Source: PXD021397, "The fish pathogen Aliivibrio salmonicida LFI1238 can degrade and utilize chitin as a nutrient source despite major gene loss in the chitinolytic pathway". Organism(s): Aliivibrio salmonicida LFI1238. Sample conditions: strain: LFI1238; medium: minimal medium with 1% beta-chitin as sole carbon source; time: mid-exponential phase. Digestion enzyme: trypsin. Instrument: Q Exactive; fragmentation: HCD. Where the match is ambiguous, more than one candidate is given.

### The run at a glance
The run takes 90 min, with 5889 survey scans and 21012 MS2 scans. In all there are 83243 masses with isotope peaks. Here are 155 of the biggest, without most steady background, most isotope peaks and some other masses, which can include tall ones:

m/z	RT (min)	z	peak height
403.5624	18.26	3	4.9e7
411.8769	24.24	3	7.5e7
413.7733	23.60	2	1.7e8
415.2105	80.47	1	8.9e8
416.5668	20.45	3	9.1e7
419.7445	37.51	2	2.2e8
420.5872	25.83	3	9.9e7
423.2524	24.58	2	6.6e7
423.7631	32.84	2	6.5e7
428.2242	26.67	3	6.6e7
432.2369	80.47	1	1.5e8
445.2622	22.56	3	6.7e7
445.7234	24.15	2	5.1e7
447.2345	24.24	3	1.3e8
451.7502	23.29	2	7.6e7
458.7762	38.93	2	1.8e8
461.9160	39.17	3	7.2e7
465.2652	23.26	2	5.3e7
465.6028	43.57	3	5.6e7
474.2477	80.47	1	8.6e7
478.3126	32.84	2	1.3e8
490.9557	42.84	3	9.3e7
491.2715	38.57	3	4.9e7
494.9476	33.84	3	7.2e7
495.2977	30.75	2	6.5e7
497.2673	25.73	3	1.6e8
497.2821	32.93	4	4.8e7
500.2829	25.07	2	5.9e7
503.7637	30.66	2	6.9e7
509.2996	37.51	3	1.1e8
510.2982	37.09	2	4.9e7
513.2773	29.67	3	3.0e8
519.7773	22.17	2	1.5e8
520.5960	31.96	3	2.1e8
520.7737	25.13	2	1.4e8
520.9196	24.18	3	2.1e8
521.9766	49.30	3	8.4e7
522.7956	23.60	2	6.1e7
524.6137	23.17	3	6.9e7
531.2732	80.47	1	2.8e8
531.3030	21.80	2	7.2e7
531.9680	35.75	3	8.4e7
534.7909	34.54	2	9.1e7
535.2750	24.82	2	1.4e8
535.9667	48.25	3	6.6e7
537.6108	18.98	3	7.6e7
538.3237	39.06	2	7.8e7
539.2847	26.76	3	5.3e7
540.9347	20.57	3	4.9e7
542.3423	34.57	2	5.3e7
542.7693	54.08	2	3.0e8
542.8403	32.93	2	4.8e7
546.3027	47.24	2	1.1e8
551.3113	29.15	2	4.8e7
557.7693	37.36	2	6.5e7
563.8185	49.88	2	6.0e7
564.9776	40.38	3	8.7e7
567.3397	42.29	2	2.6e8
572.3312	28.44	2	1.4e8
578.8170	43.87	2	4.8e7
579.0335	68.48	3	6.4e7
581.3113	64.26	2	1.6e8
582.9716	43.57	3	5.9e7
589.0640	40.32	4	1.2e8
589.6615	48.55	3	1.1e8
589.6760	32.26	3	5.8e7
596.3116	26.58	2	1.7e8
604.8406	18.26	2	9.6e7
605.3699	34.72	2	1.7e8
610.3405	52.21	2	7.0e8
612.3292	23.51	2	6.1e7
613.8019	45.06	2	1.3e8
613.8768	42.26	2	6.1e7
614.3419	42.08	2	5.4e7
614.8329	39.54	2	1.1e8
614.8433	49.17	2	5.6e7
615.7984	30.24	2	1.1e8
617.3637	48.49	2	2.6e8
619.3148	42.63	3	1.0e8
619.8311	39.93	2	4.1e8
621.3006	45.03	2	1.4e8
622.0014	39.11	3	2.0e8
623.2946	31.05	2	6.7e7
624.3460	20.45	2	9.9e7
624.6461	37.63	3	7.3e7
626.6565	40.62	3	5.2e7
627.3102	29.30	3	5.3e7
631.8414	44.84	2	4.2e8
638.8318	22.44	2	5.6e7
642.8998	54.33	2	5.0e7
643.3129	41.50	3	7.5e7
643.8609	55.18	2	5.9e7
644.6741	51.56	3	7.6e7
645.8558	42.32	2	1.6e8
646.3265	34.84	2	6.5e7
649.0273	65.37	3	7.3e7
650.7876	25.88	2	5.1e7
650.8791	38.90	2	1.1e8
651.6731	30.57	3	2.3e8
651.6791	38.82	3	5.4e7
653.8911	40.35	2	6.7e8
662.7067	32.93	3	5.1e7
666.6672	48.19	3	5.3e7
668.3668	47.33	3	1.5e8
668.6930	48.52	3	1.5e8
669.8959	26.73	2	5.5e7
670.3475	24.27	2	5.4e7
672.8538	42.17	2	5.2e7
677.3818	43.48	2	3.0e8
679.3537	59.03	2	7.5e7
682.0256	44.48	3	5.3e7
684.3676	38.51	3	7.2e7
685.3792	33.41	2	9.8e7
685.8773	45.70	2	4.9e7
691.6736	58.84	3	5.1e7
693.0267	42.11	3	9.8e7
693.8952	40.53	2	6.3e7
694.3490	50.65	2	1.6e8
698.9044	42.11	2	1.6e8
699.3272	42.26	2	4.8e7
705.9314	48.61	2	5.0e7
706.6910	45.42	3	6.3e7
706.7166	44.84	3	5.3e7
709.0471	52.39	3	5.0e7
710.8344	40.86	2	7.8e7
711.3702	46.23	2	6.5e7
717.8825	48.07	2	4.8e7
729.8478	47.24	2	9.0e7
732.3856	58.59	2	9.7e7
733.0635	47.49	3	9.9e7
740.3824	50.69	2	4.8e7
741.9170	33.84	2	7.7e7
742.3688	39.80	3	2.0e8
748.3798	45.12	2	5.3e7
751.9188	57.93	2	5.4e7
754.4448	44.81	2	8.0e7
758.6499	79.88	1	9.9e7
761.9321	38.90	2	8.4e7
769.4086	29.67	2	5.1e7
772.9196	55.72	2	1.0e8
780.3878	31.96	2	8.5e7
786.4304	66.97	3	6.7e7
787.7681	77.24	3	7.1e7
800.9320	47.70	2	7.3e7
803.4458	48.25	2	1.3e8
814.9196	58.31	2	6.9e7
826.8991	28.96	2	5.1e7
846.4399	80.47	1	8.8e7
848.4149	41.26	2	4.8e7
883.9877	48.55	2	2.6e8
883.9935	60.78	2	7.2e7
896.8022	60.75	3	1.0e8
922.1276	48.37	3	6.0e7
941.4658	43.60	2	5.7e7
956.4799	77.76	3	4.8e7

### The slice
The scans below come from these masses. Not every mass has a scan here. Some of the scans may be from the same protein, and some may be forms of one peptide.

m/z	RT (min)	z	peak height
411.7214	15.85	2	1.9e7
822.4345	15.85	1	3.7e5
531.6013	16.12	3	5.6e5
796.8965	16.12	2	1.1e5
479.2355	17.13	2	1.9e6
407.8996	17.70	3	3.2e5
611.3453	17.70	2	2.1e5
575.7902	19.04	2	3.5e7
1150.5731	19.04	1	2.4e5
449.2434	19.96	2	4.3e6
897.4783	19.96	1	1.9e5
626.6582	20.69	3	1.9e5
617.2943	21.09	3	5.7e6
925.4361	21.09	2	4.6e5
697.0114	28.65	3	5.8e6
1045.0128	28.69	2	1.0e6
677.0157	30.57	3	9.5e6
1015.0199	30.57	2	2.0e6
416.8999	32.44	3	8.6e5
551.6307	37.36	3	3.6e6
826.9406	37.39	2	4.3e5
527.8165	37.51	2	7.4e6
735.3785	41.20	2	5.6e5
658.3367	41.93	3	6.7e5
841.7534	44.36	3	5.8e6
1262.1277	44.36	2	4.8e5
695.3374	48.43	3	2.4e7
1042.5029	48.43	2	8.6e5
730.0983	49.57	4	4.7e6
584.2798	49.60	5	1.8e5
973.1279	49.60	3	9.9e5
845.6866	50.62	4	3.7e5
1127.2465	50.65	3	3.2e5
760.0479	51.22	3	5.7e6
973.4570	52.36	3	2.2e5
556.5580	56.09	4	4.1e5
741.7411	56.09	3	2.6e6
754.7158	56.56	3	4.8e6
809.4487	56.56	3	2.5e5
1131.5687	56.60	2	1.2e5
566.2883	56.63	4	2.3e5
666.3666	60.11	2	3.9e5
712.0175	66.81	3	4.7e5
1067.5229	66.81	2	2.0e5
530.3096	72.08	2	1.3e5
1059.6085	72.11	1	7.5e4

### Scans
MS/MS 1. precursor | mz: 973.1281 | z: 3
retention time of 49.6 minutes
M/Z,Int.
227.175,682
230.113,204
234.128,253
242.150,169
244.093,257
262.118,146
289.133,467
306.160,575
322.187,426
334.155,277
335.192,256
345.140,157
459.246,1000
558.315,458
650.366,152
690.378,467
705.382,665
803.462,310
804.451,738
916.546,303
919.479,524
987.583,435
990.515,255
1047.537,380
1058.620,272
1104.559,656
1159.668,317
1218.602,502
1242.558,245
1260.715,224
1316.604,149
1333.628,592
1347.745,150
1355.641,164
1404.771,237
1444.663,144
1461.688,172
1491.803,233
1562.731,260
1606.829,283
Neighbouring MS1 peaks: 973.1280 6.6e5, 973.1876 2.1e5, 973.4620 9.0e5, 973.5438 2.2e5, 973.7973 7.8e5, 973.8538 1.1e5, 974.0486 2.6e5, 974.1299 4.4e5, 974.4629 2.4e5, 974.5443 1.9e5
Labelled peaks: 322.187 y2; 459.246 y3; 558.315 y4; 705.382 y5; 804.451 y6; 919.479 y7; 990.515 y8; 1047.537 y9; 1104.559 y10; 1218.602 y11; 1333.628 y12; 1461.688 y13; 1562.731 y14; 334.155 b2; 1242.558 b10; 1355.641 b11; 1316.604 y12-NH3; 1444.663 y13-NH3; 306.160 a2; 230.113 int(TQ); 244.093 int(NE); 262.118 int(FN); 345.140 int(TQD)
Likeliest peptide: WFNEEKGFGFITQDNGGADVFVHFR (confidence 99%)
Protein: Cold shock protein (cspV, B6EP01)

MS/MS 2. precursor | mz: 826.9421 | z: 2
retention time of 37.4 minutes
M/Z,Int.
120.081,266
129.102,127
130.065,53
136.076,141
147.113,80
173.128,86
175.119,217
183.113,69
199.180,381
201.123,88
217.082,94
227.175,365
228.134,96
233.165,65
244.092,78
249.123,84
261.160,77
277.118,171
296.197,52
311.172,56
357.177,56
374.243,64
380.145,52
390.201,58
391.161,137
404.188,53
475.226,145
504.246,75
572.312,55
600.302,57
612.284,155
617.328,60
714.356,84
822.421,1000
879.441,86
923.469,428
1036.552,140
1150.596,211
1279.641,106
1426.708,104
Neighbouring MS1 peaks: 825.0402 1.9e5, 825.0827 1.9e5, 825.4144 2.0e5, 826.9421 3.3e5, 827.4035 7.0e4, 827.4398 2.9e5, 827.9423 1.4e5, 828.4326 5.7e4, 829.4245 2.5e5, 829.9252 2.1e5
Labelled peaks: 175.119 y1; 404.188 y3; 475.226 y4; 612.284 y5; 822.421 y7; 923.469 y8; 1036.552 y9; 1150.596 y10; 1279.641 y11; 1426.708 y12; 227.175 b2; 374.243 b3; 617.328 b5; 600.302 b5-NH3; 199.180 a2; 228.134 int(NL); 233.165 int(LF-CO); 244.092 int(EN); 249.123 int(FE-CO); 261.160 int(LF); 277.118 int(FE); 357.177 int(ENL); 390.201 int(LFE); 391.161 int(FEN); 504.246 int(LFEN); 120.081 imm. F
Likeliest peptide: ILFENLTPLHANDR (confidence 99%)
Protein: Transcription termination factor Rho (rho, B6EPA6)

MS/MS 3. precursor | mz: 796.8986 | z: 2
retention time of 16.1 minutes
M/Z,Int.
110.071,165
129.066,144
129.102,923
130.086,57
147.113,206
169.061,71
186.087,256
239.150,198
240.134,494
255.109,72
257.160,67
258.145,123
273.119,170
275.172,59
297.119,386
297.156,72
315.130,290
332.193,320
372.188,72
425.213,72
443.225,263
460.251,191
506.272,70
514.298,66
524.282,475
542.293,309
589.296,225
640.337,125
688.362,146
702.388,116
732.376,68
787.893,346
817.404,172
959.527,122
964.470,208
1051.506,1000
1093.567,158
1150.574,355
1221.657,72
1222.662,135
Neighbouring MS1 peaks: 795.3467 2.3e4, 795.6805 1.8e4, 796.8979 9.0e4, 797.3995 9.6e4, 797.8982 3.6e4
Labelled peaks: 147.113 y1; 275.172 y2; 332.193 y3; 460.251 y4; 589.296 y5; 688.362 y6; 817.404 y7; 964.470 y8; 1051.506 y9; 1150.574 y10; 732.376 y13++; 315.130 b3; 443.225 b4; 542.293 b5; 129.102 y1-H2O; 130.086 y1-NH3; 257.160 y2-H2O; 258.145 y2-NH3; 169.061 b2-H2O; 297.119 b3-H2O; 425.213 b4-H2O; 524.282 b5-H2O; 514.298 a5; 787.893 precursor-H2O++; 186.087 int(GQ)
Likeliest peptide: EGQKVSFEVEQGQK (confidence 99%)
Protein: Cold shock protein (cspV, B6EP01)

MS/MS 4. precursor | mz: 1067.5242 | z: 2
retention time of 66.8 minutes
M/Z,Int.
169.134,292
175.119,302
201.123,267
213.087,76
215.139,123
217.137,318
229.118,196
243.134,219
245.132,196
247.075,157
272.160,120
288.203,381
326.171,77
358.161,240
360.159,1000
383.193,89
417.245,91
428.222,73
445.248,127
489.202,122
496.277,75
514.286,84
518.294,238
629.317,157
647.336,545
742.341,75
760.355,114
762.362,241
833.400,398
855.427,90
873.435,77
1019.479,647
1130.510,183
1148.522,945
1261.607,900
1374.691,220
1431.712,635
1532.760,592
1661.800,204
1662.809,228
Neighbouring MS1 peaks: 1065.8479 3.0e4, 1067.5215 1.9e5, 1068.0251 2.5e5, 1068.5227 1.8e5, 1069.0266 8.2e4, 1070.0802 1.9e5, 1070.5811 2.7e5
Labelled peaks: 175.119 y1; 288.203 y2; 417.245 y3; 518.294 y4; 647.336 y5; 762.362 y6; 833.400 y7; 1019.479 y8; 1148.522 y9; 1261.607 y10; 1374.691 y11; 1431.712 y12; 1532.760 y13; 1661.800 y14; 245.132 b2; 360.159 b3; 760.355 b7; 873.435 b8; 1130.510 y9-H2O; 742.341 b7-H2O; 855.427 b8-H2O; 217.137 a2; 201.123 int(DL-CO); 215.139 int(LE-CO); 229.118 int(DL); 243.134 int(LE); 247.075 int(MD); 272.160 int(TGL); 358.161 int(DLE); 489.202 int(MDLE); 1662.809 y14 isotope
Likeliest peptide: LMDLETGLIEWADETEIR (confidence 99%)
Protein: Penicillin-binding protein activator LpoB (VSAL_I1298, B6EK33)

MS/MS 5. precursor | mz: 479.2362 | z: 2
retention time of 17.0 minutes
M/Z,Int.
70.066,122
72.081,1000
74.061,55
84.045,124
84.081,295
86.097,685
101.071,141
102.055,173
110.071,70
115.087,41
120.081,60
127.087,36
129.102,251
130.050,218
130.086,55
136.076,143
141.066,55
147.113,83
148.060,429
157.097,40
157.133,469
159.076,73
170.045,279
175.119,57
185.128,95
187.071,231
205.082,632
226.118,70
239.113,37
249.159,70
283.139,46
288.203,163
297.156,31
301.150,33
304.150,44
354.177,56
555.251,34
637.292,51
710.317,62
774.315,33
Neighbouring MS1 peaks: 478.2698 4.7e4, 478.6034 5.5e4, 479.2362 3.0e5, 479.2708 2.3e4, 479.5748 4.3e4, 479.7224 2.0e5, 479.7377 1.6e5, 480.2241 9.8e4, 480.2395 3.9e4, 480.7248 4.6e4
Labelled peaks: 148.060 y1; 205.082 y2; 304.150 y3; 283.139 b3; 354.177 b4; 555.251 b6; 130.050 y1-H2O; 187.071 y2-H2O; 637.292 b7-NH3; 127.087 a2; 129.102 int(VG-CO); 141.066 int(AS-H2O); 157.097 int(VG); 159.076 int(AS); 226.118 int(PQ); 297.156 int(PQA); 301.150 int(SNV); 70.066 imm. P; 72.081 imm. V; 84.045 imm. E-H2O; 101.071 imm. Q; 102.055 imm. E
Likeliest peptide: GPQASNVVGE (confidence 99%)
Protein: Cold shock protein (cspV, B6EP01)

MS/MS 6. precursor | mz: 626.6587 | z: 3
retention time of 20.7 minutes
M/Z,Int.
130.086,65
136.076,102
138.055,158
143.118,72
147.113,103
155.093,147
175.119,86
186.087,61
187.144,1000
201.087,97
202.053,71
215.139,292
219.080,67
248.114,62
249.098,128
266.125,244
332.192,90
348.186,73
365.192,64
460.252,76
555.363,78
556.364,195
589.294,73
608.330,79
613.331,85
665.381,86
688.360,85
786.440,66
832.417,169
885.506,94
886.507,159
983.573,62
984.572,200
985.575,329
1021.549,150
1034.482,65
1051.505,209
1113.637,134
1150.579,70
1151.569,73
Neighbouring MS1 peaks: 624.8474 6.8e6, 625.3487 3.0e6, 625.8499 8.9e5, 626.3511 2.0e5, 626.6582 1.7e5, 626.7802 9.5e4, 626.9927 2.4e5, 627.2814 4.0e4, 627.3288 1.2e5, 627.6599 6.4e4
Relative to scan 3, the neutral mass is about 285.17 Da heavier. The peaks in common include scan 3's y1, y3, y4, y5, y6, y9 and y10.
Labelled peaks: 147.113 y1; 332.192 y3; 460.252 y4; 589.294 y5; 688.360 y6; 1051.505 y9; 1150.579 y10; 832.417 y15++; 215.139 b2; 130.086 y1-NH3; 1034.482 y9-NH3; 187.144 a2; 186.087 int(GQ); 201.087 int(AE)
Likeliest peptide: TLAEGQKVSFEVEQGQK (confidence 99%)
Protein: a variant or close relative of Cold shock protein (cspV, B6EP01)

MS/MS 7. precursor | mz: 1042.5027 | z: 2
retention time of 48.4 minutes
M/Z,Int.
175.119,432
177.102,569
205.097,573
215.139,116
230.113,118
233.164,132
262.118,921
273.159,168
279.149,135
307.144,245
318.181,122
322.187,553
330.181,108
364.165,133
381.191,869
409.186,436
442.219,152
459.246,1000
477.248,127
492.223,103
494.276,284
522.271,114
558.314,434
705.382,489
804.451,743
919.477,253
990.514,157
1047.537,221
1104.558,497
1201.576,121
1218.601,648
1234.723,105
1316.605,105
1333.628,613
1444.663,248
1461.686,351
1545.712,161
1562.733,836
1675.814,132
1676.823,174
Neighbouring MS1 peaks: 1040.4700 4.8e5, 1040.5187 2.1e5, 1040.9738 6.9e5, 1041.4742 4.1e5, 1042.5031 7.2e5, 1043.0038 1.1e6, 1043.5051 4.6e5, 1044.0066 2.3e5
Relative to scan 1, this peptide measures about 833.37 Da lighter. The peaks in common include that scan's y7, y8, y9, y10, y11, y12, y13 and y14. Moved by the same mass: scan 1's b10 to 409.186 (b4 here), b11 to 522.271 (b5 here).
Labelled peaks: 175.119 y1; 322.187 y2; 459.246 y3; 558.314 y4; 705.382 y5; 804.451 y6; 919.477 y7; 990.514 y8; 1047.537 y9; 1104.558 y10; 1218.601 y11; 1333.628 y12; 1461.686 y13; 1562.733 y14; 1675.814 y15; 205.097 b2; 262.118 b3; 409.186 b4; 522.271 b5; 442.219 y3-NH3; 1201.576 y11-NH3; 1316.605 y12-NH3; 1444.663 y13-NH3; 1545.712 y14-NH3; 177.102 a2; 381.191 a4; 494.276 a5; 215.139 int(IT); 230.113 int(TQ); 318.181 int(GFI); 1676.823 y15 isotope
Likeliest peptide: GFGFITQDNGGADVFVHFR (confidence 99%)
Protein: Cold shock protein (cspV, B6EP01)

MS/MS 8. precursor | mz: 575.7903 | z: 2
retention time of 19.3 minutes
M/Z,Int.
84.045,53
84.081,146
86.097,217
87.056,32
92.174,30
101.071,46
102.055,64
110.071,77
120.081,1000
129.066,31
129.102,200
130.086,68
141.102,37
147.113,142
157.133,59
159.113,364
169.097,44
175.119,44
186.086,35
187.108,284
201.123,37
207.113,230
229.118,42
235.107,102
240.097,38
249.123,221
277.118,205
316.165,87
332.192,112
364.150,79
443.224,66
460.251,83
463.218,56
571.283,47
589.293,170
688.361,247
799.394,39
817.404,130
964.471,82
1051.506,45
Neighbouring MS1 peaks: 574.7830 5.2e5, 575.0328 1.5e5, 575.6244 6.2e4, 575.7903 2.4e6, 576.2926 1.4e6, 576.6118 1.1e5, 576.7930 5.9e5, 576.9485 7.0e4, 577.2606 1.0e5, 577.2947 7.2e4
Compared with scan 3, the neutral mass is about 442.22 Da lighter. Recurring here: that scan's y1, y3, y4, y5, y6, y7, y8 and y9.
Labelled peaks: 147.113 y1; 332.192 y3; 460.251 y4; 589.293 y5; 688.361 y6; 817.404 y7; 964.471 y8; 1051.506 y9; 187.108 b2; 463.218 b4; 129.102 y1-H2O; 130.086 y1-NH3; 443.224 y4-NH3; 571.283 y5-H2O; 799.394 y7-H2O; 169.097 b2-H2O; 316.165 b3-H2O; 159.113 a2; 186.086 int(QG); 201.123 int(EV-CO); 207.113 int(SF-CO); 229.118 int(EV); 235.107 int(SF); 249.123 int(FE-CO); 277.118 int(FE); 364.150 int(SFE); 84.045 imm. E-H2O; 84.081 imm. K-NH3; 101.071 imm. Q; 102.055 imm. E; 120.081 imm. F
Likeliest peptide: VSFEVEQGQK (confidence 99%)
Protein: Cold shock protein (cspV, B6EP01)

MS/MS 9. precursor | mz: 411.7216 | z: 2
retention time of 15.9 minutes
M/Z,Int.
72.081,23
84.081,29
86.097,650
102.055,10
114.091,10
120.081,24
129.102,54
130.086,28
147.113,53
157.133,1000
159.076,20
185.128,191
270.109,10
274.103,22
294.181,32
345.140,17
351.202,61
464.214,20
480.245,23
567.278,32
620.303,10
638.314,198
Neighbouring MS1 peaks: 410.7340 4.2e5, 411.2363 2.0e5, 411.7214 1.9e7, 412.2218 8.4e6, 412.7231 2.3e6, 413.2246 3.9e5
Labelled peaks: 147.113 y1; 294.181 y2; 351.202 y3; 480.245 y4; 567.278 y5; 638.314 y6; 185.128 b2; 129.102 y1-H2O; 130.086 y1-NH3; 620.303 y6-H2O; 157.133 a2; 159.076 int(AS); 274.103 int(SEG); 345.140 int(ASEG); 84.081 imm. K-NH3; 86.097 imm. L/I; 102.055 imm. E; 120.081 imm. F
Likeliest peptide: AIASEGFK (confidence 99%)
Protein: Cold shock protein (cspV, B6EP01)

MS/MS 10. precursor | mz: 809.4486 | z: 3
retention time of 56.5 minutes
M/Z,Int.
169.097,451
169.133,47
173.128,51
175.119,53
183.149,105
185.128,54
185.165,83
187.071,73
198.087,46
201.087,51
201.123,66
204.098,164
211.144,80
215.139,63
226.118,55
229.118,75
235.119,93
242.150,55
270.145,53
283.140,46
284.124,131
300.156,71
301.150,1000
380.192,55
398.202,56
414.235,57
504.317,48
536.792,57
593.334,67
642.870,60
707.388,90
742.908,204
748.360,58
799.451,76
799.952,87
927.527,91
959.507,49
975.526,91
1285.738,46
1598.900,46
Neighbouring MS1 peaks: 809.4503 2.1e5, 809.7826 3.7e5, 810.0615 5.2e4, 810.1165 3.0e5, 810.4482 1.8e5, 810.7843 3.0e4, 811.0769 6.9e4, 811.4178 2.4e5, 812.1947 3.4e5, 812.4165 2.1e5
Labelled peaks: 204.098 y2; 301.150 y3; 414.235 y4; 975.526 b9; 536.792 b10++; 593.334 b11++; 642.870 b12++; 707.388 b13++; 742.908 b14++; 799.451 b15++; 187.071 y2-NH3; 283.140 y3-H2O; 284.124 y3-NH3; 211.144 b2-NH3; 169.097 int(PA); 173.128 int(IS-CO); 185.128 int(AI); 201.087 int(EA); 201.123 int(IS); 215.139 int(TI); 229.118 int(VE); 235.119 int(PH); 242.150 int(IQ); 300.156 int(VEA); 799.952 b15++ isotope
Likeliest peptide: KVPHTISPDPIVEAIQSLSLPAN (confidence 90%)
Protein: Membrane protein (VSAL_II0796, B6ES65)

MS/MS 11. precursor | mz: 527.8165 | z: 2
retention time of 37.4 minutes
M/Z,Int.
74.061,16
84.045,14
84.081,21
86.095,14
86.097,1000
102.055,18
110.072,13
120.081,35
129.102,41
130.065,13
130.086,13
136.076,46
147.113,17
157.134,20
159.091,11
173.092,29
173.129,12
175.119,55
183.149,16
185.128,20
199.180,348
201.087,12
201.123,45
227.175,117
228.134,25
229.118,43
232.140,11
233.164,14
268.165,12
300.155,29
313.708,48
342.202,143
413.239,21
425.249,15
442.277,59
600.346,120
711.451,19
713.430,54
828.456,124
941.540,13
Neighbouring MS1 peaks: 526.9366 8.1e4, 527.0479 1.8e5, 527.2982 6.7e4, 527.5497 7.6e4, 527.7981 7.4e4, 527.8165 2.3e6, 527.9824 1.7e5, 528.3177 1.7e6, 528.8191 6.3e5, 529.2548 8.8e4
Labelled peaks: 175.119 y1; 232.140 y2; 442.277 y4; 600.346 y6; 713.430 y7; 828.456 y8; 941.540 y9; 227.175 b2; 342.202 b3; 425.249 y4-NH3; 199.180 a2; 157.134 int(LA-CO); 185.128 int(LA); 201.123 int(LD-CO); 229.118 int(LD); 268.165 int(PIG); 300.155 int(DLA); 413.239 int(LDLA); 86.097 imm. L/I
Likeliest peptide: ILDLASPIGR (confidence 99%)
Protein: Transcription termination factor Rho (rho, B6EPA6)

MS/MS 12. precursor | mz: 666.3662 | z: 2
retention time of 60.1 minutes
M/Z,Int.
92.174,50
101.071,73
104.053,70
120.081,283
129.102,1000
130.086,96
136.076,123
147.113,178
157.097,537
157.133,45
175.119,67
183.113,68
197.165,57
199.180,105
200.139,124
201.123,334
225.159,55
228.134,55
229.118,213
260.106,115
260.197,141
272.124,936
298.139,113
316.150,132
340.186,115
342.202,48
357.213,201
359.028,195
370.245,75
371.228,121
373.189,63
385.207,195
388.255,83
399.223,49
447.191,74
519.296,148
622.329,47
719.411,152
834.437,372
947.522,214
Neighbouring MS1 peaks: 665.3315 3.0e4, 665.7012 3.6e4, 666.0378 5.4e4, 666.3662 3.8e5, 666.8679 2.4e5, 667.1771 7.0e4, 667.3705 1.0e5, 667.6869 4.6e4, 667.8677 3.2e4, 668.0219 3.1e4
Labelled peaks: 147.113 y1; 260.197 y2; 388.255 y3; 519.296 y4; 719.411 y6; 834.437 y7; 947.522 y8; 157.097 b2; 272.124 b3; 385.207 b4; 130.086 y1-NH3; 370.245 y3-H2O; 371.228 y3-NH3; 129.102 a2; 357.213 a4; 183.113 int(SL-H2O); 201.123 int(SL); 229.118 int(DL); 260.106 int(MQ); 298.139 int(IDS-H2O); 316.150 int(IDS); 342.202 int(DLI); 373.189 int(LMQ); 447.191 int(DSLM); 101.071 imm. Q; 104.053 imm. M
Likeliest peptide: GVDLIDSLMQLK (confidence 99%)
Protein: Tyrosine specific protein phosphatases domain-containing protein (VSAL_I2817, B6EN83)

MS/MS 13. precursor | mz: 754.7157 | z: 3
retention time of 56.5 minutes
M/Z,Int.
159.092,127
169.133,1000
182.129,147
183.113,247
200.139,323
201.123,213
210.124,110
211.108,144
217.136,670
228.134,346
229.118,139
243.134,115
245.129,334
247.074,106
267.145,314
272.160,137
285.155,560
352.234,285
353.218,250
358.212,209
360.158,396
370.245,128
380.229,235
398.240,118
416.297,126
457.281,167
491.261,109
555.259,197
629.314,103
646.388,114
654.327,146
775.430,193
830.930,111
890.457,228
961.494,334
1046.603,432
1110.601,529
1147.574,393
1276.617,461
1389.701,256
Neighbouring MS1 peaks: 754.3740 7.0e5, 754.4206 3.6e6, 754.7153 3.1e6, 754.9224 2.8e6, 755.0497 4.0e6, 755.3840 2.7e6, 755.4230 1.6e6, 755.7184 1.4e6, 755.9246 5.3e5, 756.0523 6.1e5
Compared with scan 4, this peptide measures about 128.09 Da heavier. Recurring here: scan 4's b2 and b3. Moved by the same mass: that scan's y2 to 416.297 (y3 here), y4 to 646.388 (y5 here), y5 to 775.430 (y6 here), y6 to 890.457 (y7 here), y7 to 961.494 (y8 here).
Labelled peaks: 416.297 y3; 646.388 y5; 775.430 y6; 890.457 y7; 961.494 y8; 1147.574 y9; 1276.617 y10; 1389.701 y11; 830.930 y14++; 245.129 b2; 360.158 b3; 200.139 y3-NH3++; 217.136 a2; 272.160 int(TGL); 159.092 imm. W
Likeliest peptide: LMDLETGLIEWADETEIRK (confidence 99%)
Protein: Penicillin-binding protein activator LpoB (VSAL_I1298, B6EK33)
Probable co-eluting peptide: QVGIPFIVVFM[Oxidation]NK, charge 2, m/z 754.42; its peaks: 228.134 b2; 285.155 b3; 398.240 b4; 555.259 y4; 654.327 y5; 1110.601 y9

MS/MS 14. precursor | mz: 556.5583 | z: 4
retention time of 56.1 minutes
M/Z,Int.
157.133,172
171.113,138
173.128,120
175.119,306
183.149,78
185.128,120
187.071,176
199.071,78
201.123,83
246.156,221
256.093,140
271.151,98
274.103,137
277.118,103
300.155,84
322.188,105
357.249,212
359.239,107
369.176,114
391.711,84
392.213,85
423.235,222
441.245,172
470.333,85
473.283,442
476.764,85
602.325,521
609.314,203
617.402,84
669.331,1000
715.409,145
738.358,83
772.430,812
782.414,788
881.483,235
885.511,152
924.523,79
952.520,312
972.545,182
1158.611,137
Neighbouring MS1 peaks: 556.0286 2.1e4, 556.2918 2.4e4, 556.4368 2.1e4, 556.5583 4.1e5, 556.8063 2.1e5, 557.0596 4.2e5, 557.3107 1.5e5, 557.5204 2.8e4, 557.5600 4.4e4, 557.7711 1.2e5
Labelled peaks: 175.119 y1; 246.156 y2; 359.239 y3; 473.283 y4; 602.325 y5; 715.409 y6; 772.430 y7; 885.511 y8; 972.545 y9; 1158.611 y11; 271.151 b2; 669.331 b6; 782.414 b7; 391.711 b7++; 881.483 b8; 441.245 b8++; 952.520 b9; 476.764 b9++; 924.523 a9; 157.133 int(AL-CO); 171.113 int(VA); 173.128 int(SL-CO); 185.128 int(AL); 187.071 int(GE); 201.123 int(SL); 256.093 int(GES-H2O); 274.103 int(GES); 300.155 int(LGE); 392.213 b7++ isotope
Likeliest peptide: NRPVSDLVALGESLGLENLAR (confidence 99%)
Protein: Transcription termination factor Rho (rho, B6EPA6)

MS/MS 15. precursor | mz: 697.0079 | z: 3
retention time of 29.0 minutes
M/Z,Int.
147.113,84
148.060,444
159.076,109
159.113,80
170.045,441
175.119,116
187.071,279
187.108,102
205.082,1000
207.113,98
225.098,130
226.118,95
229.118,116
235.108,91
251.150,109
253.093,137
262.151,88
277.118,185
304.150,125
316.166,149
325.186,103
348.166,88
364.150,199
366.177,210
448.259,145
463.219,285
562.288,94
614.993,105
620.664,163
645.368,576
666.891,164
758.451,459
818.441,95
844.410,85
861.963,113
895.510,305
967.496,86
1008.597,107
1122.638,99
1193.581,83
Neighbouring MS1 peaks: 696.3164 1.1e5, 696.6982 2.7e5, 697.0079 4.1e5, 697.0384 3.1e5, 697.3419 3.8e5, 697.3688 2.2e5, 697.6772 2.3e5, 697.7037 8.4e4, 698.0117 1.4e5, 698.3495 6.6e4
Relative to scan 5, this peptide measures about 1131.54 Da heavier. Recurring here: scan 5's y1, y2 and y3.
Labelled peaks: 148.060 y1; 205.082 y2; 304.150 y3; 187.108 b2; 463.219 b4; 562.288 b5; 187.071 y2-H2O; 316.166 b3-H2O; 159.113 a2; 364.150 int(SFE)
Likeliest peptide: VSFEVEQGQKGPQASNVVGE (confidence 90%)
Protein: Cold shock protein (cspV, B6EP01)

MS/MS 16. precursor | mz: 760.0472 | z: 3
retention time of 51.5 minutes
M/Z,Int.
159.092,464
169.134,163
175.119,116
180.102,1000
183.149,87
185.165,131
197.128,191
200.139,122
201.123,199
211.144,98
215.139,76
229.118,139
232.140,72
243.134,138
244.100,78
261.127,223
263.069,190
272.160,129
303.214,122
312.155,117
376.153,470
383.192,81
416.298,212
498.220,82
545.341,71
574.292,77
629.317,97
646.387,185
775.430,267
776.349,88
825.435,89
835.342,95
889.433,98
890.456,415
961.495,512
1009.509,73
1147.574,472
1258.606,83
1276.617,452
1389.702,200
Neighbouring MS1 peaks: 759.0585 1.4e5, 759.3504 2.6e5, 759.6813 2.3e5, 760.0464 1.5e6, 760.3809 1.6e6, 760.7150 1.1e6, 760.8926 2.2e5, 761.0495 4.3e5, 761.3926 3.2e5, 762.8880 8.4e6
Relative to scan 13, the neutral mass is about 15.99 Da heavier. Recurring here: scan 13's y3, y5, y6, y7, y8, y9, y10 and y11. Shifted by that mass: that scan's b2 to 261.127, b3 to 376.153.
Labelled peaks: 303.214 y2; 416.298 y3; 545.341 y4; 646.387 y5; 775.430 y6; 890.456 y7; 961.495 y8; 1147.574 y9; 574.292 y9++; 1276.617 y10; 1389.702 y11; 1009.509 y17++; 261.127 b2; 376.153 b3; 776.349 b7; 889.433 b8; 200.139 y3-NH3++; 1258.606 y10-H2O; 197.128 b2-CH4SO; 312.155 b3-CH4SO; 825.435 b8-CH4SO; 201.123 int(DL-CO); 215.139 int(LE-CO); 229.118 int(DL); 243.134 int(LE); 263.069 int(M[Oxidation]D); 272.160 int(TGL); 159.092 imm. W
Likeliest peptide: LM[Oxidation]DLETGLIEWADETEIRK (confidence 99%)
Protein: Penicillin-binding protein activator LpoB (VSAL_I1298, B6EK33)

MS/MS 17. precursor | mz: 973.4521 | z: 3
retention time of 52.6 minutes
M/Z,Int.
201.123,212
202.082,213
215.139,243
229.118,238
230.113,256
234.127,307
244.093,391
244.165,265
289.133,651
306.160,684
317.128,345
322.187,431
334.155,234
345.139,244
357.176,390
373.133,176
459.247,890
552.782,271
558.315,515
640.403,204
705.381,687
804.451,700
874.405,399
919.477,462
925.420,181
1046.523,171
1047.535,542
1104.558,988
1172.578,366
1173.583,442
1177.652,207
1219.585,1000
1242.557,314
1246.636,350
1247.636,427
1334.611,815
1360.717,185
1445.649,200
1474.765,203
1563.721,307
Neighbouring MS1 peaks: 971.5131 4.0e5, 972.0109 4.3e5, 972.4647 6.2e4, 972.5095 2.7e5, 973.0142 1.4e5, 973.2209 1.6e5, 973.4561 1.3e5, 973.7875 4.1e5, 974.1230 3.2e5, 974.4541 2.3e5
Against scan 1, this peptide measures about 0.97 Da heavier. Recurring here: scan 1's y2, y3, y4, y5, y6, y7, y9 and y10. Shifted by that mass: that scan's y11 to 1219.585, y12 to 1334.611, y14 to 1563.721.
Labelled peaks: 322.187 y2; 459.247 y3; 558.315 y4; 705.381 y5; 804.451 y6; 919.477 y7; 1047.535 y9; 1104.558 y10; 552.782 y10++; 1219.585 y11; 1334.611 y12; 1563.721 y14; 334.155 b2; 1242.557 b10; 1445.649 y13-NH3; 306.160 a2; 215.139 int(IT); 230.113 int(TQ); 244.093 int(NE); 345.139 int(TQD); 373.133 int(NEE)
Likeliest peptide: WFNEEKGFGFITQDN[Deamidated]GGADVFVHFR (confidence 99%)
Protein: Cold shock protein (cspV, B6EP01)

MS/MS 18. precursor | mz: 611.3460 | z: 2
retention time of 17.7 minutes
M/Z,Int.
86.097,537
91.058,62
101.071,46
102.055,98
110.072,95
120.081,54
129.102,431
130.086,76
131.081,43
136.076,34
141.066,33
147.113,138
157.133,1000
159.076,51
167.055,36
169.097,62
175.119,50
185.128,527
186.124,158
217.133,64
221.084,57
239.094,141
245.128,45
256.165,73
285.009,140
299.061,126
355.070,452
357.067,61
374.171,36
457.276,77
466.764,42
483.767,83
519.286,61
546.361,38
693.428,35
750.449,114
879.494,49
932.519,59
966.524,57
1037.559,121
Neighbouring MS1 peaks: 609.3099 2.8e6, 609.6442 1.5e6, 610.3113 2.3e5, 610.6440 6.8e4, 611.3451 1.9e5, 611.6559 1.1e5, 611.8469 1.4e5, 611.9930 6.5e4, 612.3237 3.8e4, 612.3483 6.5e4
Against scan 9, the neutral mass is about 399.25 Da heavier. Recurring here: scan 9's b2 and y1. Shifted by that mass: scan 9's y2 to 693.428 (y5 here), y3 to 750.449 (y6 here), y4 to 879.494 (y7 here), y5 to 966.524 (y8 here), y6 to 1037.559 (y9 here).
Labelled peaks: 147.113 y1; 546.361 y4; 693.428 y5; 750.449 y6; 879.494 y7; 966.524 y8; 483.767 y8++; 1037.559 y9; 519.286 y9++; 185.128 b2; 256.165 b3; 129.102 y1-H2O; 130.086 y1-NH3; 157.133 a2; 131.081 int(AS-CO); 141.066 int(AS-H2O); 159.076 int(AS); 86.097 imm. L/I; 102.055 imm. E; 120.081 imm. F
Likeliest peptide: AIASEGFK[Carbamidomethyl]TLK (confidence 70%)
Protein: Cold shock protein (cspV, B6EP01), if the peptide is right

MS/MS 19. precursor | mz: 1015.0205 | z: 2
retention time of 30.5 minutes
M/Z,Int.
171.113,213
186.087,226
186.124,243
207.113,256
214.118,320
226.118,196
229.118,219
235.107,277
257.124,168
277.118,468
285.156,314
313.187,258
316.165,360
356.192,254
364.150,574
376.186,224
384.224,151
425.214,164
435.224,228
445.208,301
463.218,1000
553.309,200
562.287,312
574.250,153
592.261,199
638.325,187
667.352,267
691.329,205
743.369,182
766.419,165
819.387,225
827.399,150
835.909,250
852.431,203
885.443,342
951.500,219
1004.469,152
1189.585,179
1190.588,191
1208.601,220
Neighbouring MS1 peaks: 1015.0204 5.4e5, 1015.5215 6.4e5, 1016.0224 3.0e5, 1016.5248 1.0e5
Labelled peaks: 463.218 b4; 562.287 b5; 691.329 b6; 819.387 b7; 1004.469 b9; 1189.585 b11; 743.369 b14++; 835.909 b16++; 885.443 b17++; 316.165 b3-H2O; 445.208 b4-H2O; 827.399 b16-NH3++; 435.224 a4; 257.124 int(AAN); 285.156 int(ANV); 313.187 int(NVV); 356.192 int(AANV); 364.150 int(SFE); 376.186 int(FEV); 384.224 int(ANVV); 1190.588 b11 isotope
Likeliest peptide: VSFEVEQGQKGPQAANVVAA (confidence 90%)
Protein: a variant or close relative of Cold shock protein (cspV, B6EP01)

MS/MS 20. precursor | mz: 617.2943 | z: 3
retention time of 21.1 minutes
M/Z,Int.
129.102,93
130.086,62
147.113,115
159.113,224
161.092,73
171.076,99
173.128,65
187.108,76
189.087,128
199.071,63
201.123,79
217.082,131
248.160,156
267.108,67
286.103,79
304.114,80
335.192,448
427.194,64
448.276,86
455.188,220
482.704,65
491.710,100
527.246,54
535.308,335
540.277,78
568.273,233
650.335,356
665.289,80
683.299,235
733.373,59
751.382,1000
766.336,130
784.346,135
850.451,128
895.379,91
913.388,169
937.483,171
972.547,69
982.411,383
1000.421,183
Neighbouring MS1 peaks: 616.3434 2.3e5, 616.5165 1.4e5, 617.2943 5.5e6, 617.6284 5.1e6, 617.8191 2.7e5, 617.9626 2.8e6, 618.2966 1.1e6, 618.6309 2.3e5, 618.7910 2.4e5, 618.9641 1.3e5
Labelled peaks: 147.113 y1; 248.160 y2; 335.192 y3; 448.276 y4; 535.308 y5; 650.335 y6; 751.382 y7; 850.451 y8; 937.483 y9; 189.087 b2; 455.188 b4; 568.273 b5; 683.299 b6; 784.346 b7; 913.388 b8; 1000.421 b9; 129.102 y1-H2O; 130.086 y1-NH3; 733.373 y7-H2O; 171.076 b2-H2O; 665.289 b6-H2O; 766.336 b7-H2O; 895.379 b8-H2O; 982.411 b9-H2O; 491.710 b9-H2O++; 161.092 a2; 427.194 a4; 540.277 a5; 159.113 int(SV-CO); 173.128 int(VT-CO); 187.108 int(SV); 199.071 int(SE-H2O); 201.123 int(VT); 217.082 int(SE); 267.108 int(EH); 286.103 int(TDS-H2O); 304.114 int(TDS)
Likeliest peptide: TSEHIDTESVTDSISTK (confidence 99%)
Protein: Penicillin-binding protein activator LpoB (VSAL_I1298, B6EK33)

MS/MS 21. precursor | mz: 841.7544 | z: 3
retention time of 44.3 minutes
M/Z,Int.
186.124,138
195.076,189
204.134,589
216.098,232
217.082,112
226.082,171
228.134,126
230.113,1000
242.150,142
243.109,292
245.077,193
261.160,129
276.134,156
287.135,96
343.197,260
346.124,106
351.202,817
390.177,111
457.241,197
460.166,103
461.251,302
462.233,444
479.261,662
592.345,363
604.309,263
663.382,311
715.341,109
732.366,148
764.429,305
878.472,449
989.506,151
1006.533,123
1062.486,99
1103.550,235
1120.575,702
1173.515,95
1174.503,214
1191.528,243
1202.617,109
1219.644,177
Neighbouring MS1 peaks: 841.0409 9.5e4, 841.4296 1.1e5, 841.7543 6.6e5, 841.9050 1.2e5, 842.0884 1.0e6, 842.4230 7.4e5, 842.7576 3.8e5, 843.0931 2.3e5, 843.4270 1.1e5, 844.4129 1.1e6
Labelled peaks: 204.134 y2; 351.202 y3; 479.261 y4; 592.345 y5; 663.382 y6; 764.429 y7; 878.472 y8; 1006.533 y9; 1120.575 y10; 1219.644 y11; 230.113 b2; 343.197 b3; 457.241 b4; 604.309 b5; 732.366 b6; 1062.486 b9; 1191.528 b10; 186.124 y2-H2O; 461.251 y4-H2O; 462.233 y4-NH3; 989.506 y9-NH3; 1103.550 y10-NH3; 1202.617 y11-NH3; 715.341 b6-NH3; 1173.515 b10-H2O; 1174.503 b10-NH3; 216.098 int(NT); 217.082 int(TD); 228.134 int(LN); 242.150 int(QL); 243.109 int(QN); 245.077 int(DE); 276.134 int(FQ); 287.135 int(NTA); 346.124 int(TDE); 390.177 int(NFQ); 460.166 int(NTDE)
Likeliest peptide: TQLNFQNTDELVNQNTAIQFGK (confidence 99%)
Protein: Penicillin-binding protein activator LpoB (VSAL_I1298, B6EK33)

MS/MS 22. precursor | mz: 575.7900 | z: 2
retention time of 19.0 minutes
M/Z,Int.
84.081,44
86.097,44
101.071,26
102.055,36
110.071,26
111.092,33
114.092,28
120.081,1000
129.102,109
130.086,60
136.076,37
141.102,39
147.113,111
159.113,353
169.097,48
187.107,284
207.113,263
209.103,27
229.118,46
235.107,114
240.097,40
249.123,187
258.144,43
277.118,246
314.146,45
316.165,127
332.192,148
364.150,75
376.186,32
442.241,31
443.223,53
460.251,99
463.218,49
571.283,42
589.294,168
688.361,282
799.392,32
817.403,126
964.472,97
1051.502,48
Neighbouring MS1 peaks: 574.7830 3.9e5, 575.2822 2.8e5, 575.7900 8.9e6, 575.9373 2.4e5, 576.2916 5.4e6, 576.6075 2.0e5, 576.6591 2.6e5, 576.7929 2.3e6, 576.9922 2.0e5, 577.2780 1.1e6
The same precursor as scan 8 and at about the same time. Recurring here: scan 8's y1, y3, y4, y5, y6, y7, y8 and y9.
Labelled peaks: 147.113 y1; 332.192 y3; 460.251 y4; 589.294 y5; 688.361 y6; 817.403 y7; 964.472 y8; 1051.502 y9; 187.107 b2; 463.218 b4; 129.102 y1-H2O; 130.086 y1-NH3; 258.144 y2-NH3; 442.241 y4-H2O; 443.223 y4-NH3; 571.283 y5-H2O; 799.392 y7-H2O; 169.097 b2-H2O; 316.165 b3-H2O; 159.113 a2; 207.113 int(SF-CO); 229.118 int(EV); 235.107 int(SF); 249.123 int(FE-CO); 277.118 int(FE); 314.146 int(QGQ); 364.150 int(SFE); 376.186 int(FEV); 84.081 imm. K-NH3; 101.071 imm. Q; 102.055 imm. E; 120.081 imm. F
Likeliest peptide: VSFEVEQGQK (confidence 99%)
Protein: Cold shock protein (cspV, B6EP01)

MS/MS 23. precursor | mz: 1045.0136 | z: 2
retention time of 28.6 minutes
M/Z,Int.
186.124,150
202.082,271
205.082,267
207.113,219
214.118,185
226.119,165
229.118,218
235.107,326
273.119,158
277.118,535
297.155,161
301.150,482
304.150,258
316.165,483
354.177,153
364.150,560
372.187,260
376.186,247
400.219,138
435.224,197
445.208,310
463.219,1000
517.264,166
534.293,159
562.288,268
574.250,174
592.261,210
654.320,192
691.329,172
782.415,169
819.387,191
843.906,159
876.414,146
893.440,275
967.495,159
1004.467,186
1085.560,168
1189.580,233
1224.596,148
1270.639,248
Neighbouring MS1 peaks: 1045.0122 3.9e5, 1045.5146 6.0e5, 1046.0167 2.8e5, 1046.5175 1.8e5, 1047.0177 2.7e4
The same neutral mass as scan 15, at another charge and at about the same time. Shared peaks include that scan's b4, b5, y2 and y3.
Labelled peaks: 205.082 y2; 304.150 y3; 517.264 y5; 1085.560 y11; 1270.639 y13; 463.219 b4; 562.288 b5; 691.329 b6; 819.387 b7; 876.414 b8; 1004.467 b9; 1189.580 b11; 843.906 b16++; 893.440 b17++; 316.165 b3-H2O; 445.208 b4-H2O; 435.224 a4; 534.293 a5; 186.124 int(KG); 202.082 int(SN); 207.113 int(SF-CO); 214.118 int(NV); 226.119 int(PQ); 229.118 int(EV); 235.107 int(SF); 273.119 int(ASN); 277.118 int(FE); 297.155 int(PQA); 301.150 int(SNV); 354.177 int(GPQA); 364.150 int(SFE); 372.187 int(ASNV); 376.186 int(FEV); 400.219 int(SNVV)
Likeliest peptide: VSFEVEQGQKGPQASNVVGE (confidence 99%)
Protein: Cold shock protein (cspV, B6EP01)

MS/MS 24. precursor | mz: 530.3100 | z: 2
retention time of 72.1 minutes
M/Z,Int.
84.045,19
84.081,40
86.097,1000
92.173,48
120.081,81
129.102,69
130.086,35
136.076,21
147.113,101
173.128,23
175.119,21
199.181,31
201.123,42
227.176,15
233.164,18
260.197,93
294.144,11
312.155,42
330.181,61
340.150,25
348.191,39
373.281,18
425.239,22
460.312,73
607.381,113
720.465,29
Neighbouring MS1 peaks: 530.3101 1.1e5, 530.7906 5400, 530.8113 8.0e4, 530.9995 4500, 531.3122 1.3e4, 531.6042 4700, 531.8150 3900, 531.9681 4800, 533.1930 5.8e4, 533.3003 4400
Labelled peaks: 147.113 y1; 260.197 y2; 373.281 y3; 460.312 y4; 607.381 y5; 720.465 y6; 340.150 b3; 129.102 y1-H2O; 130.086 y1-NH3; 84.045 a1; 312.155 a3; 173.128 int(SI-CO); 199.181 int(II-CO); 201.123 int(SI); 227.176 int(II); 330.181 int(IFS-H2O); 348.191 int(IFS); 84.081 imm. K-NH3; 86.097 imm. L/I; 120.081 imm. F
Likeliest peptide: [Gln->pyro-Glu]-QDIIFSILK (confidence 99%)
Protein: Transcription termination factor Rho (rho, B6EPA6)

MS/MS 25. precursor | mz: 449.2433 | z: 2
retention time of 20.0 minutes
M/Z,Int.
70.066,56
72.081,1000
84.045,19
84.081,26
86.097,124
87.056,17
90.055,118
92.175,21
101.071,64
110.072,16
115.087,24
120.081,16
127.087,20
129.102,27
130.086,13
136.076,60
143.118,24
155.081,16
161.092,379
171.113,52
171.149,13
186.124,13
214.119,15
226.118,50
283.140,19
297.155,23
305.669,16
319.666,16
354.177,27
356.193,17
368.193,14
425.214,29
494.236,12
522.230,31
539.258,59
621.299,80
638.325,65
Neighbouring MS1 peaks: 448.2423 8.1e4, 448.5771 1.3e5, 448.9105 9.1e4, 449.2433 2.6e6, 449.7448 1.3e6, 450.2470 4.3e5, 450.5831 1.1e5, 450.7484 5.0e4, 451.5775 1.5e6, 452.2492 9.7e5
Labelled peaks: 90.055 y1; 161.092 y2; 155.081 b2; 283.140 b3; 354.177 b4; 425.214 b5; 539.258 b6; 638.325 b7; 522.230 b6-NH3; 621.299 b7-NH3; 127.087 a2; 143.118 int(VA-CO); 171.113 int(VA); 186.124 int(NV-CO); 214.119 int(NV); 226.118 int(PQ); 297.155 int(PQA); 356.193 int(AANV); 368.193 int(PQAA); 70.066 imm. P; 72.081 imm. V; 84.045 imm. Q-NH3; 87.056 imm. N; 101.071 imm. Q
Likeliest peptide: GPQAANVVAA (confidence 99%)
Protein: a variant or close relative of Cold shock protein (cspV, B6EP01)

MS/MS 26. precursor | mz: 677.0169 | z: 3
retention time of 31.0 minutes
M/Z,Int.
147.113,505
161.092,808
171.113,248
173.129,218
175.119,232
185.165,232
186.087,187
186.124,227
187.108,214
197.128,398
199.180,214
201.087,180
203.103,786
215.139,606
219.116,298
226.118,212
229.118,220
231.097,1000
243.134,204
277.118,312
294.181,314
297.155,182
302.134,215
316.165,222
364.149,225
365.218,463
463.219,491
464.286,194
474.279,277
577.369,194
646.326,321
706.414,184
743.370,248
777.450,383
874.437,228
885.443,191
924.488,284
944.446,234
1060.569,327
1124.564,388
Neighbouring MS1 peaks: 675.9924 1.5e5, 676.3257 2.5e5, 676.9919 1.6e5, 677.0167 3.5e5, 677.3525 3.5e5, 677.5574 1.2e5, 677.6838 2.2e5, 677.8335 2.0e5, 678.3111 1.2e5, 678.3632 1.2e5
The same neutral mass as scan 19, at another charge and at about the same time. Recurring here: scan 19's b4, b14++ and b17++.
Labelled peaks: 161.092 y2; 187.108 b2; 463.219 b4; 743.370 b14++; 885.443 b17++; 316.165 b3-H2O
Likeliest peptide: VSFEVEQGQKGPQAANVVAA (confidence 90%)
Protein: a variant or close relative of Cold shock protein (cspV, B6EP01)

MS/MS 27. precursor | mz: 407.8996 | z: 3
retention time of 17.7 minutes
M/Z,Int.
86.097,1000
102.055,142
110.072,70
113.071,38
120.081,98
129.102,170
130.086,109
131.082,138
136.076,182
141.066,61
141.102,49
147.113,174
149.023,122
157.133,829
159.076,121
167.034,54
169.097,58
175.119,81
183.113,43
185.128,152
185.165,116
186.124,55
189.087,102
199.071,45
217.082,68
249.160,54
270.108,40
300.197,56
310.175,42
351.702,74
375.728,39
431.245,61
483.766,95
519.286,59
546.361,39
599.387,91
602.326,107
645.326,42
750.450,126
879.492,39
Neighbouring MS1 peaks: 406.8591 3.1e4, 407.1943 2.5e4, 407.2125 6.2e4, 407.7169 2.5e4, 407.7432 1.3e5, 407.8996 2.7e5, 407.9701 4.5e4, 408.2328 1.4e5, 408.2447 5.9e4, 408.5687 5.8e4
Against scan 9, this peptide measures about 399.25 Da heavier. Recurring here: that scan's b2 and y1. Shifted by that mass: scan 9's y3 to 750.450 (y6 here), y4 to 879.492 (y7 here).
Labelled peaks: 147.113 y1; 546.361 y4; 750.450 y6; 375.728 y6++; 879.492 y7; 483.766 y8++; 519.286 y9++; 185.128 b2; 129.102 y1-H2O; 130.086 y1-NH3; 431.245 y7-H2O++; 157.133 a2; 131.082 int(AS-CO); 141.066 int(AS-H2O); 159.076 int(AS); 189.087 int(SE-CO); 199.071 int(SE-H2O); 217.082 int(SE); 86.097 imm. L/I; 102.055 imm. E; 120.081 imm. F
Likeliest peptide: AIASEGFK[Carbamidomethyl]TLK (confidence 70%)
Protein: Cold shock protein (cspV, B6EP01), if the peptide is right

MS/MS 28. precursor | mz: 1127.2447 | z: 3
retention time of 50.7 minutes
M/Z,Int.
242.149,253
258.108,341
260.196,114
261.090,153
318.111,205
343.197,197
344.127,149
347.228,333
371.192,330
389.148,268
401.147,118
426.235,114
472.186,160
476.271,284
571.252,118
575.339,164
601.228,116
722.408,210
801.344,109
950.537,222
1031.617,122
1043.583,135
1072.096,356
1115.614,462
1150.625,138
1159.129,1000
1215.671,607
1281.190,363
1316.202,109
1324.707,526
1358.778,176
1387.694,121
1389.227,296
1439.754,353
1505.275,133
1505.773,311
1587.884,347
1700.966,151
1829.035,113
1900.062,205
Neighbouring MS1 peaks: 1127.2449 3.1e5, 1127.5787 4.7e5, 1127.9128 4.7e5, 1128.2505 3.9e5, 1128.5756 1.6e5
Labelled peaks: 260.196 y2; 347.228 y3; 476.271 y4; 575.339 y5; 722.408 y6; 1031.617 y9; 1358.778 y12; 1587.884 y14; 1700.966 y15; 1829.035 y16; 1900.062 y17; 950.537 y17++; 1043.583 y19++; 1072.096 y20++; 1115.614 y21++; 1159.129 y22++; 1215.671 y23++; 1281.190 y24++; 1324.707 y25++; 1389.227 y26++; 1439.754 y27++; 1505.275 y28++; 242.149 b3; 371.192 b4; 1150.625 y22-NH3++; 1316.202 y25-NH3++; 801.344 b8-H2O; 343.197 a4; 258.108 int(AGE); 261.090 int(EM); 318.111 int(GEM); 389.148 int(AGEM); 1505.773 y28++ isotope
Likeliest peptide: IAGEMTESMLSSGSVAQITQGNRPIVFVESIK (confidence 99%)
Protein: Penicillin-binding protein activator LpoB (VSAL_I1298, B6EK33)

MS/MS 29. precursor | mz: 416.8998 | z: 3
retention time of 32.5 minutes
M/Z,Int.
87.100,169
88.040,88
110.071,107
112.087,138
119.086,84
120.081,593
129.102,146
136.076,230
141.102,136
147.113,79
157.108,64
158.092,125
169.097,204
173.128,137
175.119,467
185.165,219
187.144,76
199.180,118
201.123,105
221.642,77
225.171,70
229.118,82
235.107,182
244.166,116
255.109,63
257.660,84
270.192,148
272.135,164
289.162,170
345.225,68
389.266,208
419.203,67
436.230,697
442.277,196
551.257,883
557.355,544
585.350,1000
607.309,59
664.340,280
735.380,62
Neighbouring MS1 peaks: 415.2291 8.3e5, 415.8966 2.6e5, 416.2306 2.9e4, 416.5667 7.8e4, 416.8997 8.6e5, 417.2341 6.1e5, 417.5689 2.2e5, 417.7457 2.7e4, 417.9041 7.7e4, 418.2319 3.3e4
Labelled peaks: 175.119 y1; 289.162 y2; 436.230 y3; 551.257 y4; 664.340 y5; 735.380 y6; 270.192 b2; 257.660 b4++; 585.350 b5; 157.108 y1-H2O; 158.092 y1-NH3; 272.135 y2-NH3; 419.203 y3-NH3; 389.266 a3; 557.355 a5; 141.102 int(PA-CO); 169.097 int(PA); 201.123 int(ID-CO); 229.118 int(ID); 88.040 imm. D; 112.087 imm. R-NH3; 120.081 imm. F
Likeliest peptide: RIFPAIDFNR (confidence 99%)
Protein: Transcription termination factor Rho (rho, B6EPA6)

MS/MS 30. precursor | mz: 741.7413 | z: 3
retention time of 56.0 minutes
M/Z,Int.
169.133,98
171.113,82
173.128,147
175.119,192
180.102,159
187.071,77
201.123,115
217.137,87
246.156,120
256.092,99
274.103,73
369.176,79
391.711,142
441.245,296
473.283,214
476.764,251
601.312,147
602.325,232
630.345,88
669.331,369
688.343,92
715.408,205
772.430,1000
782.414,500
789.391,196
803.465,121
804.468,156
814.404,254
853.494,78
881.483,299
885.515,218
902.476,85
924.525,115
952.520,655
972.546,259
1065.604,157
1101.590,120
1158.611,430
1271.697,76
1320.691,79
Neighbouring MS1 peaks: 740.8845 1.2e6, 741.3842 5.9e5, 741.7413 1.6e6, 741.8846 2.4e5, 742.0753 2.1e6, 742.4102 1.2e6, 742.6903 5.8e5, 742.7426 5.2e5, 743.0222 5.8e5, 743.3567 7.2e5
Same neutral mass as scan 14, at another charge and at about the same time. Recurring here: that scan's y2, y4, y5, y6, y7, y8, y9 and y11.
Labelled peaks: 175.119 y1; 246.156 y2; 473.283 y4; 602.325 y5; 715.408 y6; 772.430 y7; 885.515 y8; 972.546 y9; 1101.590 y10; 1158.611 y11; 1271.697 y12; 669.331 b6; 782.414 b7; 391.711 b7++; 881.483 b8; 441.245 b8++; 952.520 b9; 476.764 b9++; 1065.604 b10; 1320.691 b13-H2O; 853.494 a8; 924.525 a9; 171.113 int(VA); 173.128 int(SL-CO); 187.071 int(GE); 201.123 int(SL); 256.092 int(GES-H2O); 274.103 int(GES)
Likeliest peptide: NRPVSDLVALGESLGLENLAR (confidence 99%)
Protein: Transcription termination factor Rho (rho, B6EPA6)

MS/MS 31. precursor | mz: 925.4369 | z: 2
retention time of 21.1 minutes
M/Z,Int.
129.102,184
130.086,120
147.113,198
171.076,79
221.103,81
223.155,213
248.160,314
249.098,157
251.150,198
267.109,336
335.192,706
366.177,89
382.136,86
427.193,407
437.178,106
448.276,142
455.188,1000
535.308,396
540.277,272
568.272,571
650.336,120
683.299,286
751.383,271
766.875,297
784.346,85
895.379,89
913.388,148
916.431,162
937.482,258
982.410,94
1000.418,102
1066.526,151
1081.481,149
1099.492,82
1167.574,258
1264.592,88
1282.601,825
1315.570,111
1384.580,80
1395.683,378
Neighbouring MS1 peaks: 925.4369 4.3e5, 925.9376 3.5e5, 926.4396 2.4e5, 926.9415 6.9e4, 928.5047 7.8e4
The same neutral mass as scan 20, at another charge and at about the same time. Shared peaks include scan 20's y1, y2, y3, y4, y5, y6, y7 and y9.
Labelled peaks: 147.113 y1; 248.160 y2; 335.192 y3; 448.276 y4; 535.308 y5; 650.336 y6; 751.383 y7; 937.482 y9; 1066.526 y10; 1167.574 y11; 1282.601 y12; 1395.683 y13; 766.875 y14++; 455.188 b4; 568.272 b5; 683.299 b6; 784.346 b7; 913.388 b8; 1000.418 b9; 1099.492 b10; 1315.570 b12; 129.102 y1-H2O; 130.086 y1-NH3; 1264.592 y12-H2O; 171.076 b2-H2O; 437.178 b4-H2O; 895.379 b8-H2O; 982.410 b9-H2O; 1081.481 b10-H2O; 1384.580 b13-H2O; 427.193 a4; 540.277 a5; 916.431 precursor-H2O++; 223.155 int(HI-CO); 249.098 int(EH-H2O); 251.150 int(HI); 267.109 int(EH); 366.177 int(HID)
Likeliest peptide: TSEHIDTESVTDSISTK (confidence 99%)
Protein: Penicillin-binding protein activator LpoB (VSAL_I1298, B6EK33)

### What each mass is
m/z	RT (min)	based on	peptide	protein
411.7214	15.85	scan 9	AIASEGFK	cspV
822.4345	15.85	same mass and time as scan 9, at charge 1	AIASEGFK	cspV
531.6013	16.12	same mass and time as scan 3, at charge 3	EGQKVSFEVEQGQK	cspV
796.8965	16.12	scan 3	EGQKVSFEVEQGQK	cspV
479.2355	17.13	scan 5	GPQASNVVGE	cspV
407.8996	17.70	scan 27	AIASEGFK[Carbamidomethyl]TLK (uncertain)	cspV, if the peptide is right
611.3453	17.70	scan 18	AIASEGFK[Carbamidomethyl]TLK (uncertain)	cspV, if the peptide is right
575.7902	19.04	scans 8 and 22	VSFEVEQGQK	cspV
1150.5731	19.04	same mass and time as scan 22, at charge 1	VSFEVEQGQK	cspV
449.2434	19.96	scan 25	GPQAANVVAA	a variant or close relative of cspV
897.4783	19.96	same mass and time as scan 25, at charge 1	GPQAANVVAA	a variant or close relative of cspV
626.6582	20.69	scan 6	TLAEGQKVSFEVEQGQK	a variant or close relative of cspV
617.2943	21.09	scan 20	TSEHIDTESVTDSISTK	Penicillin-binding protein activator LpoB (B6EK33)
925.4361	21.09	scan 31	TSEHIDTESVTDSISTK	Penicillin-binding protein activator LpoB (B6EK33)
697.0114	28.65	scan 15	VSFEVEQGQKGPQASNVVGE	cspV
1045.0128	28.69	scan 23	VSFEVEQGQKGPQASNVVGE	cspV
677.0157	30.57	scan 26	VSFEVEQGQKGPQAANVVAA	a variant or close relative of cspV
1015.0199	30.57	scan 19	VSFEVEQGQKGPQAANVVAA	a variant or close relative of cspV
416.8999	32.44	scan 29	RIFPAIDFNR	rho
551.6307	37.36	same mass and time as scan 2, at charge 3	ILFENLTPLHANDR	rho
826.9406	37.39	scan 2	ILFENLTPLHANDR	rho
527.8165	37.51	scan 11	ILDLASPIGR	rho
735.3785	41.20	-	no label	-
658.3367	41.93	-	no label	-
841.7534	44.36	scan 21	TQLNFQNTDELVNQNTAIQFGK	Penicillin-binding protein activator LpoB (B6EK33)
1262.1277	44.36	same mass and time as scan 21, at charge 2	TQLNFQNTDELVNQNTAIQFGK	Penicillin-binding protein activator LpoB (B6EK33)
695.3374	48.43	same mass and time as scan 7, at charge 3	GFGFITQDNGGADVFVHFR	cspV
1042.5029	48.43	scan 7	GFGFITQDNGGADVFVHFR	cspV
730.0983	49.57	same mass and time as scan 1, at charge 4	WFNEEKGFGFITQDNGGADVFVHFR	cspV
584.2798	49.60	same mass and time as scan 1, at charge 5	WFNEEKGFGFITQDNGGADVFVHFR	cspV
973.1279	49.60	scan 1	WFNEEKGFGFITQDNGGADVFVHFR	cspV
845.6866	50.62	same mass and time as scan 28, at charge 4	IAGEMTESMLSSGSVAQITQGNRPIVFVESIK	Penicillin-binding protein activator LpoB (B6EK33)
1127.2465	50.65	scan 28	IAGEMTESMLSSGSVAQITQGNRPIVFVESIK	Penicillin-binding protein activator LpoB (B6EK33)
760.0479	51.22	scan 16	LM[Oxidation]DLETGLIEWADETEIRK	Penicillin-binding protein activator LpoB (B6EK33)
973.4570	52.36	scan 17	WFNEEKGFGFITQDN[Deamidated]GGADVFVHFR	cspV
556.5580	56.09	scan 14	NRPVSDLVALGESLGLENLAR	rho
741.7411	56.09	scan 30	NRPVSDLVALGESLGLENLAR	rho
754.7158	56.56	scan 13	LMDLETGLIEWADETEIRK	Penicillin-binding protein activator LpoB (B6EK33)
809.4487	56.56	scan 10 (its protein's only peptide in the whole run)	KVPHTISPDPIVEAIQSLSLPAN	Membrane protein (B6ES65) (rests on one peptide)
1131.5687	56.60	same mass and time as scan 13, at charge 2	LMDLETGLIEWADETEIRK	Penicillin-binding protein activator LpoB (B6EK33)
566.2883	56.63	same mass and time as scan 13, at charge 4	LMDLETGLIEWADETEIRK	Penicillin-binding protein activator LpoB (B6EK33)
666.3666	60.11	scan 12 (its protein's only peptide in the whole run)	GVDLIDSLMQLK	Tyrosine specific protein phosphatases domain-containing protein (B6EN83) (rests on one peptide)
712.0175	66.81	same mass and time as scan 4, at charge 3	LMDLETGLIEWADETEIR	Penicillin-binding protein activator LpoB (B6EK33)
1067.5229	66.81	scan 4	LMDLETGLIEWADETEIR	Penicillin-binding protein activator LpoB (B6EK33)
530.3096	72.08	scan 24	[Gln->pyro-Glu]-QDIIFSILK	rho
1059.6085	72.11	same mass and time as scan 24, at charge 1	[Gln->pyro-Glu]-QDIIFSILK	rho

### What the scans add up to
- Scans 1, 3, 5, 6, 7, 8, 9, 15, 17, 19, 22, 23, 25 and 26: 10 peptides of Cold shock protein (cspV, B6EP01) or of its close relatives. Scans 18 and 27 may belong here too.
- Scans 2, 11, 14, 24, 29 and 30: 5 peptides of Transcription termination factor Rho (rho, B6EPA6). These scans cover residues 8-28, 32-40, 131-144, 161-170 and 353-362 of its 419 residues.
- Scans 4, 13, 16, 20, 21, 28 and 31: 5 peptides of Penicillin-binding protein activator LpoB (VSAL_I1298, B6EK33). These scans cover residues 45-76, 79-95, 115-136 and 169-187 of its 196 residues.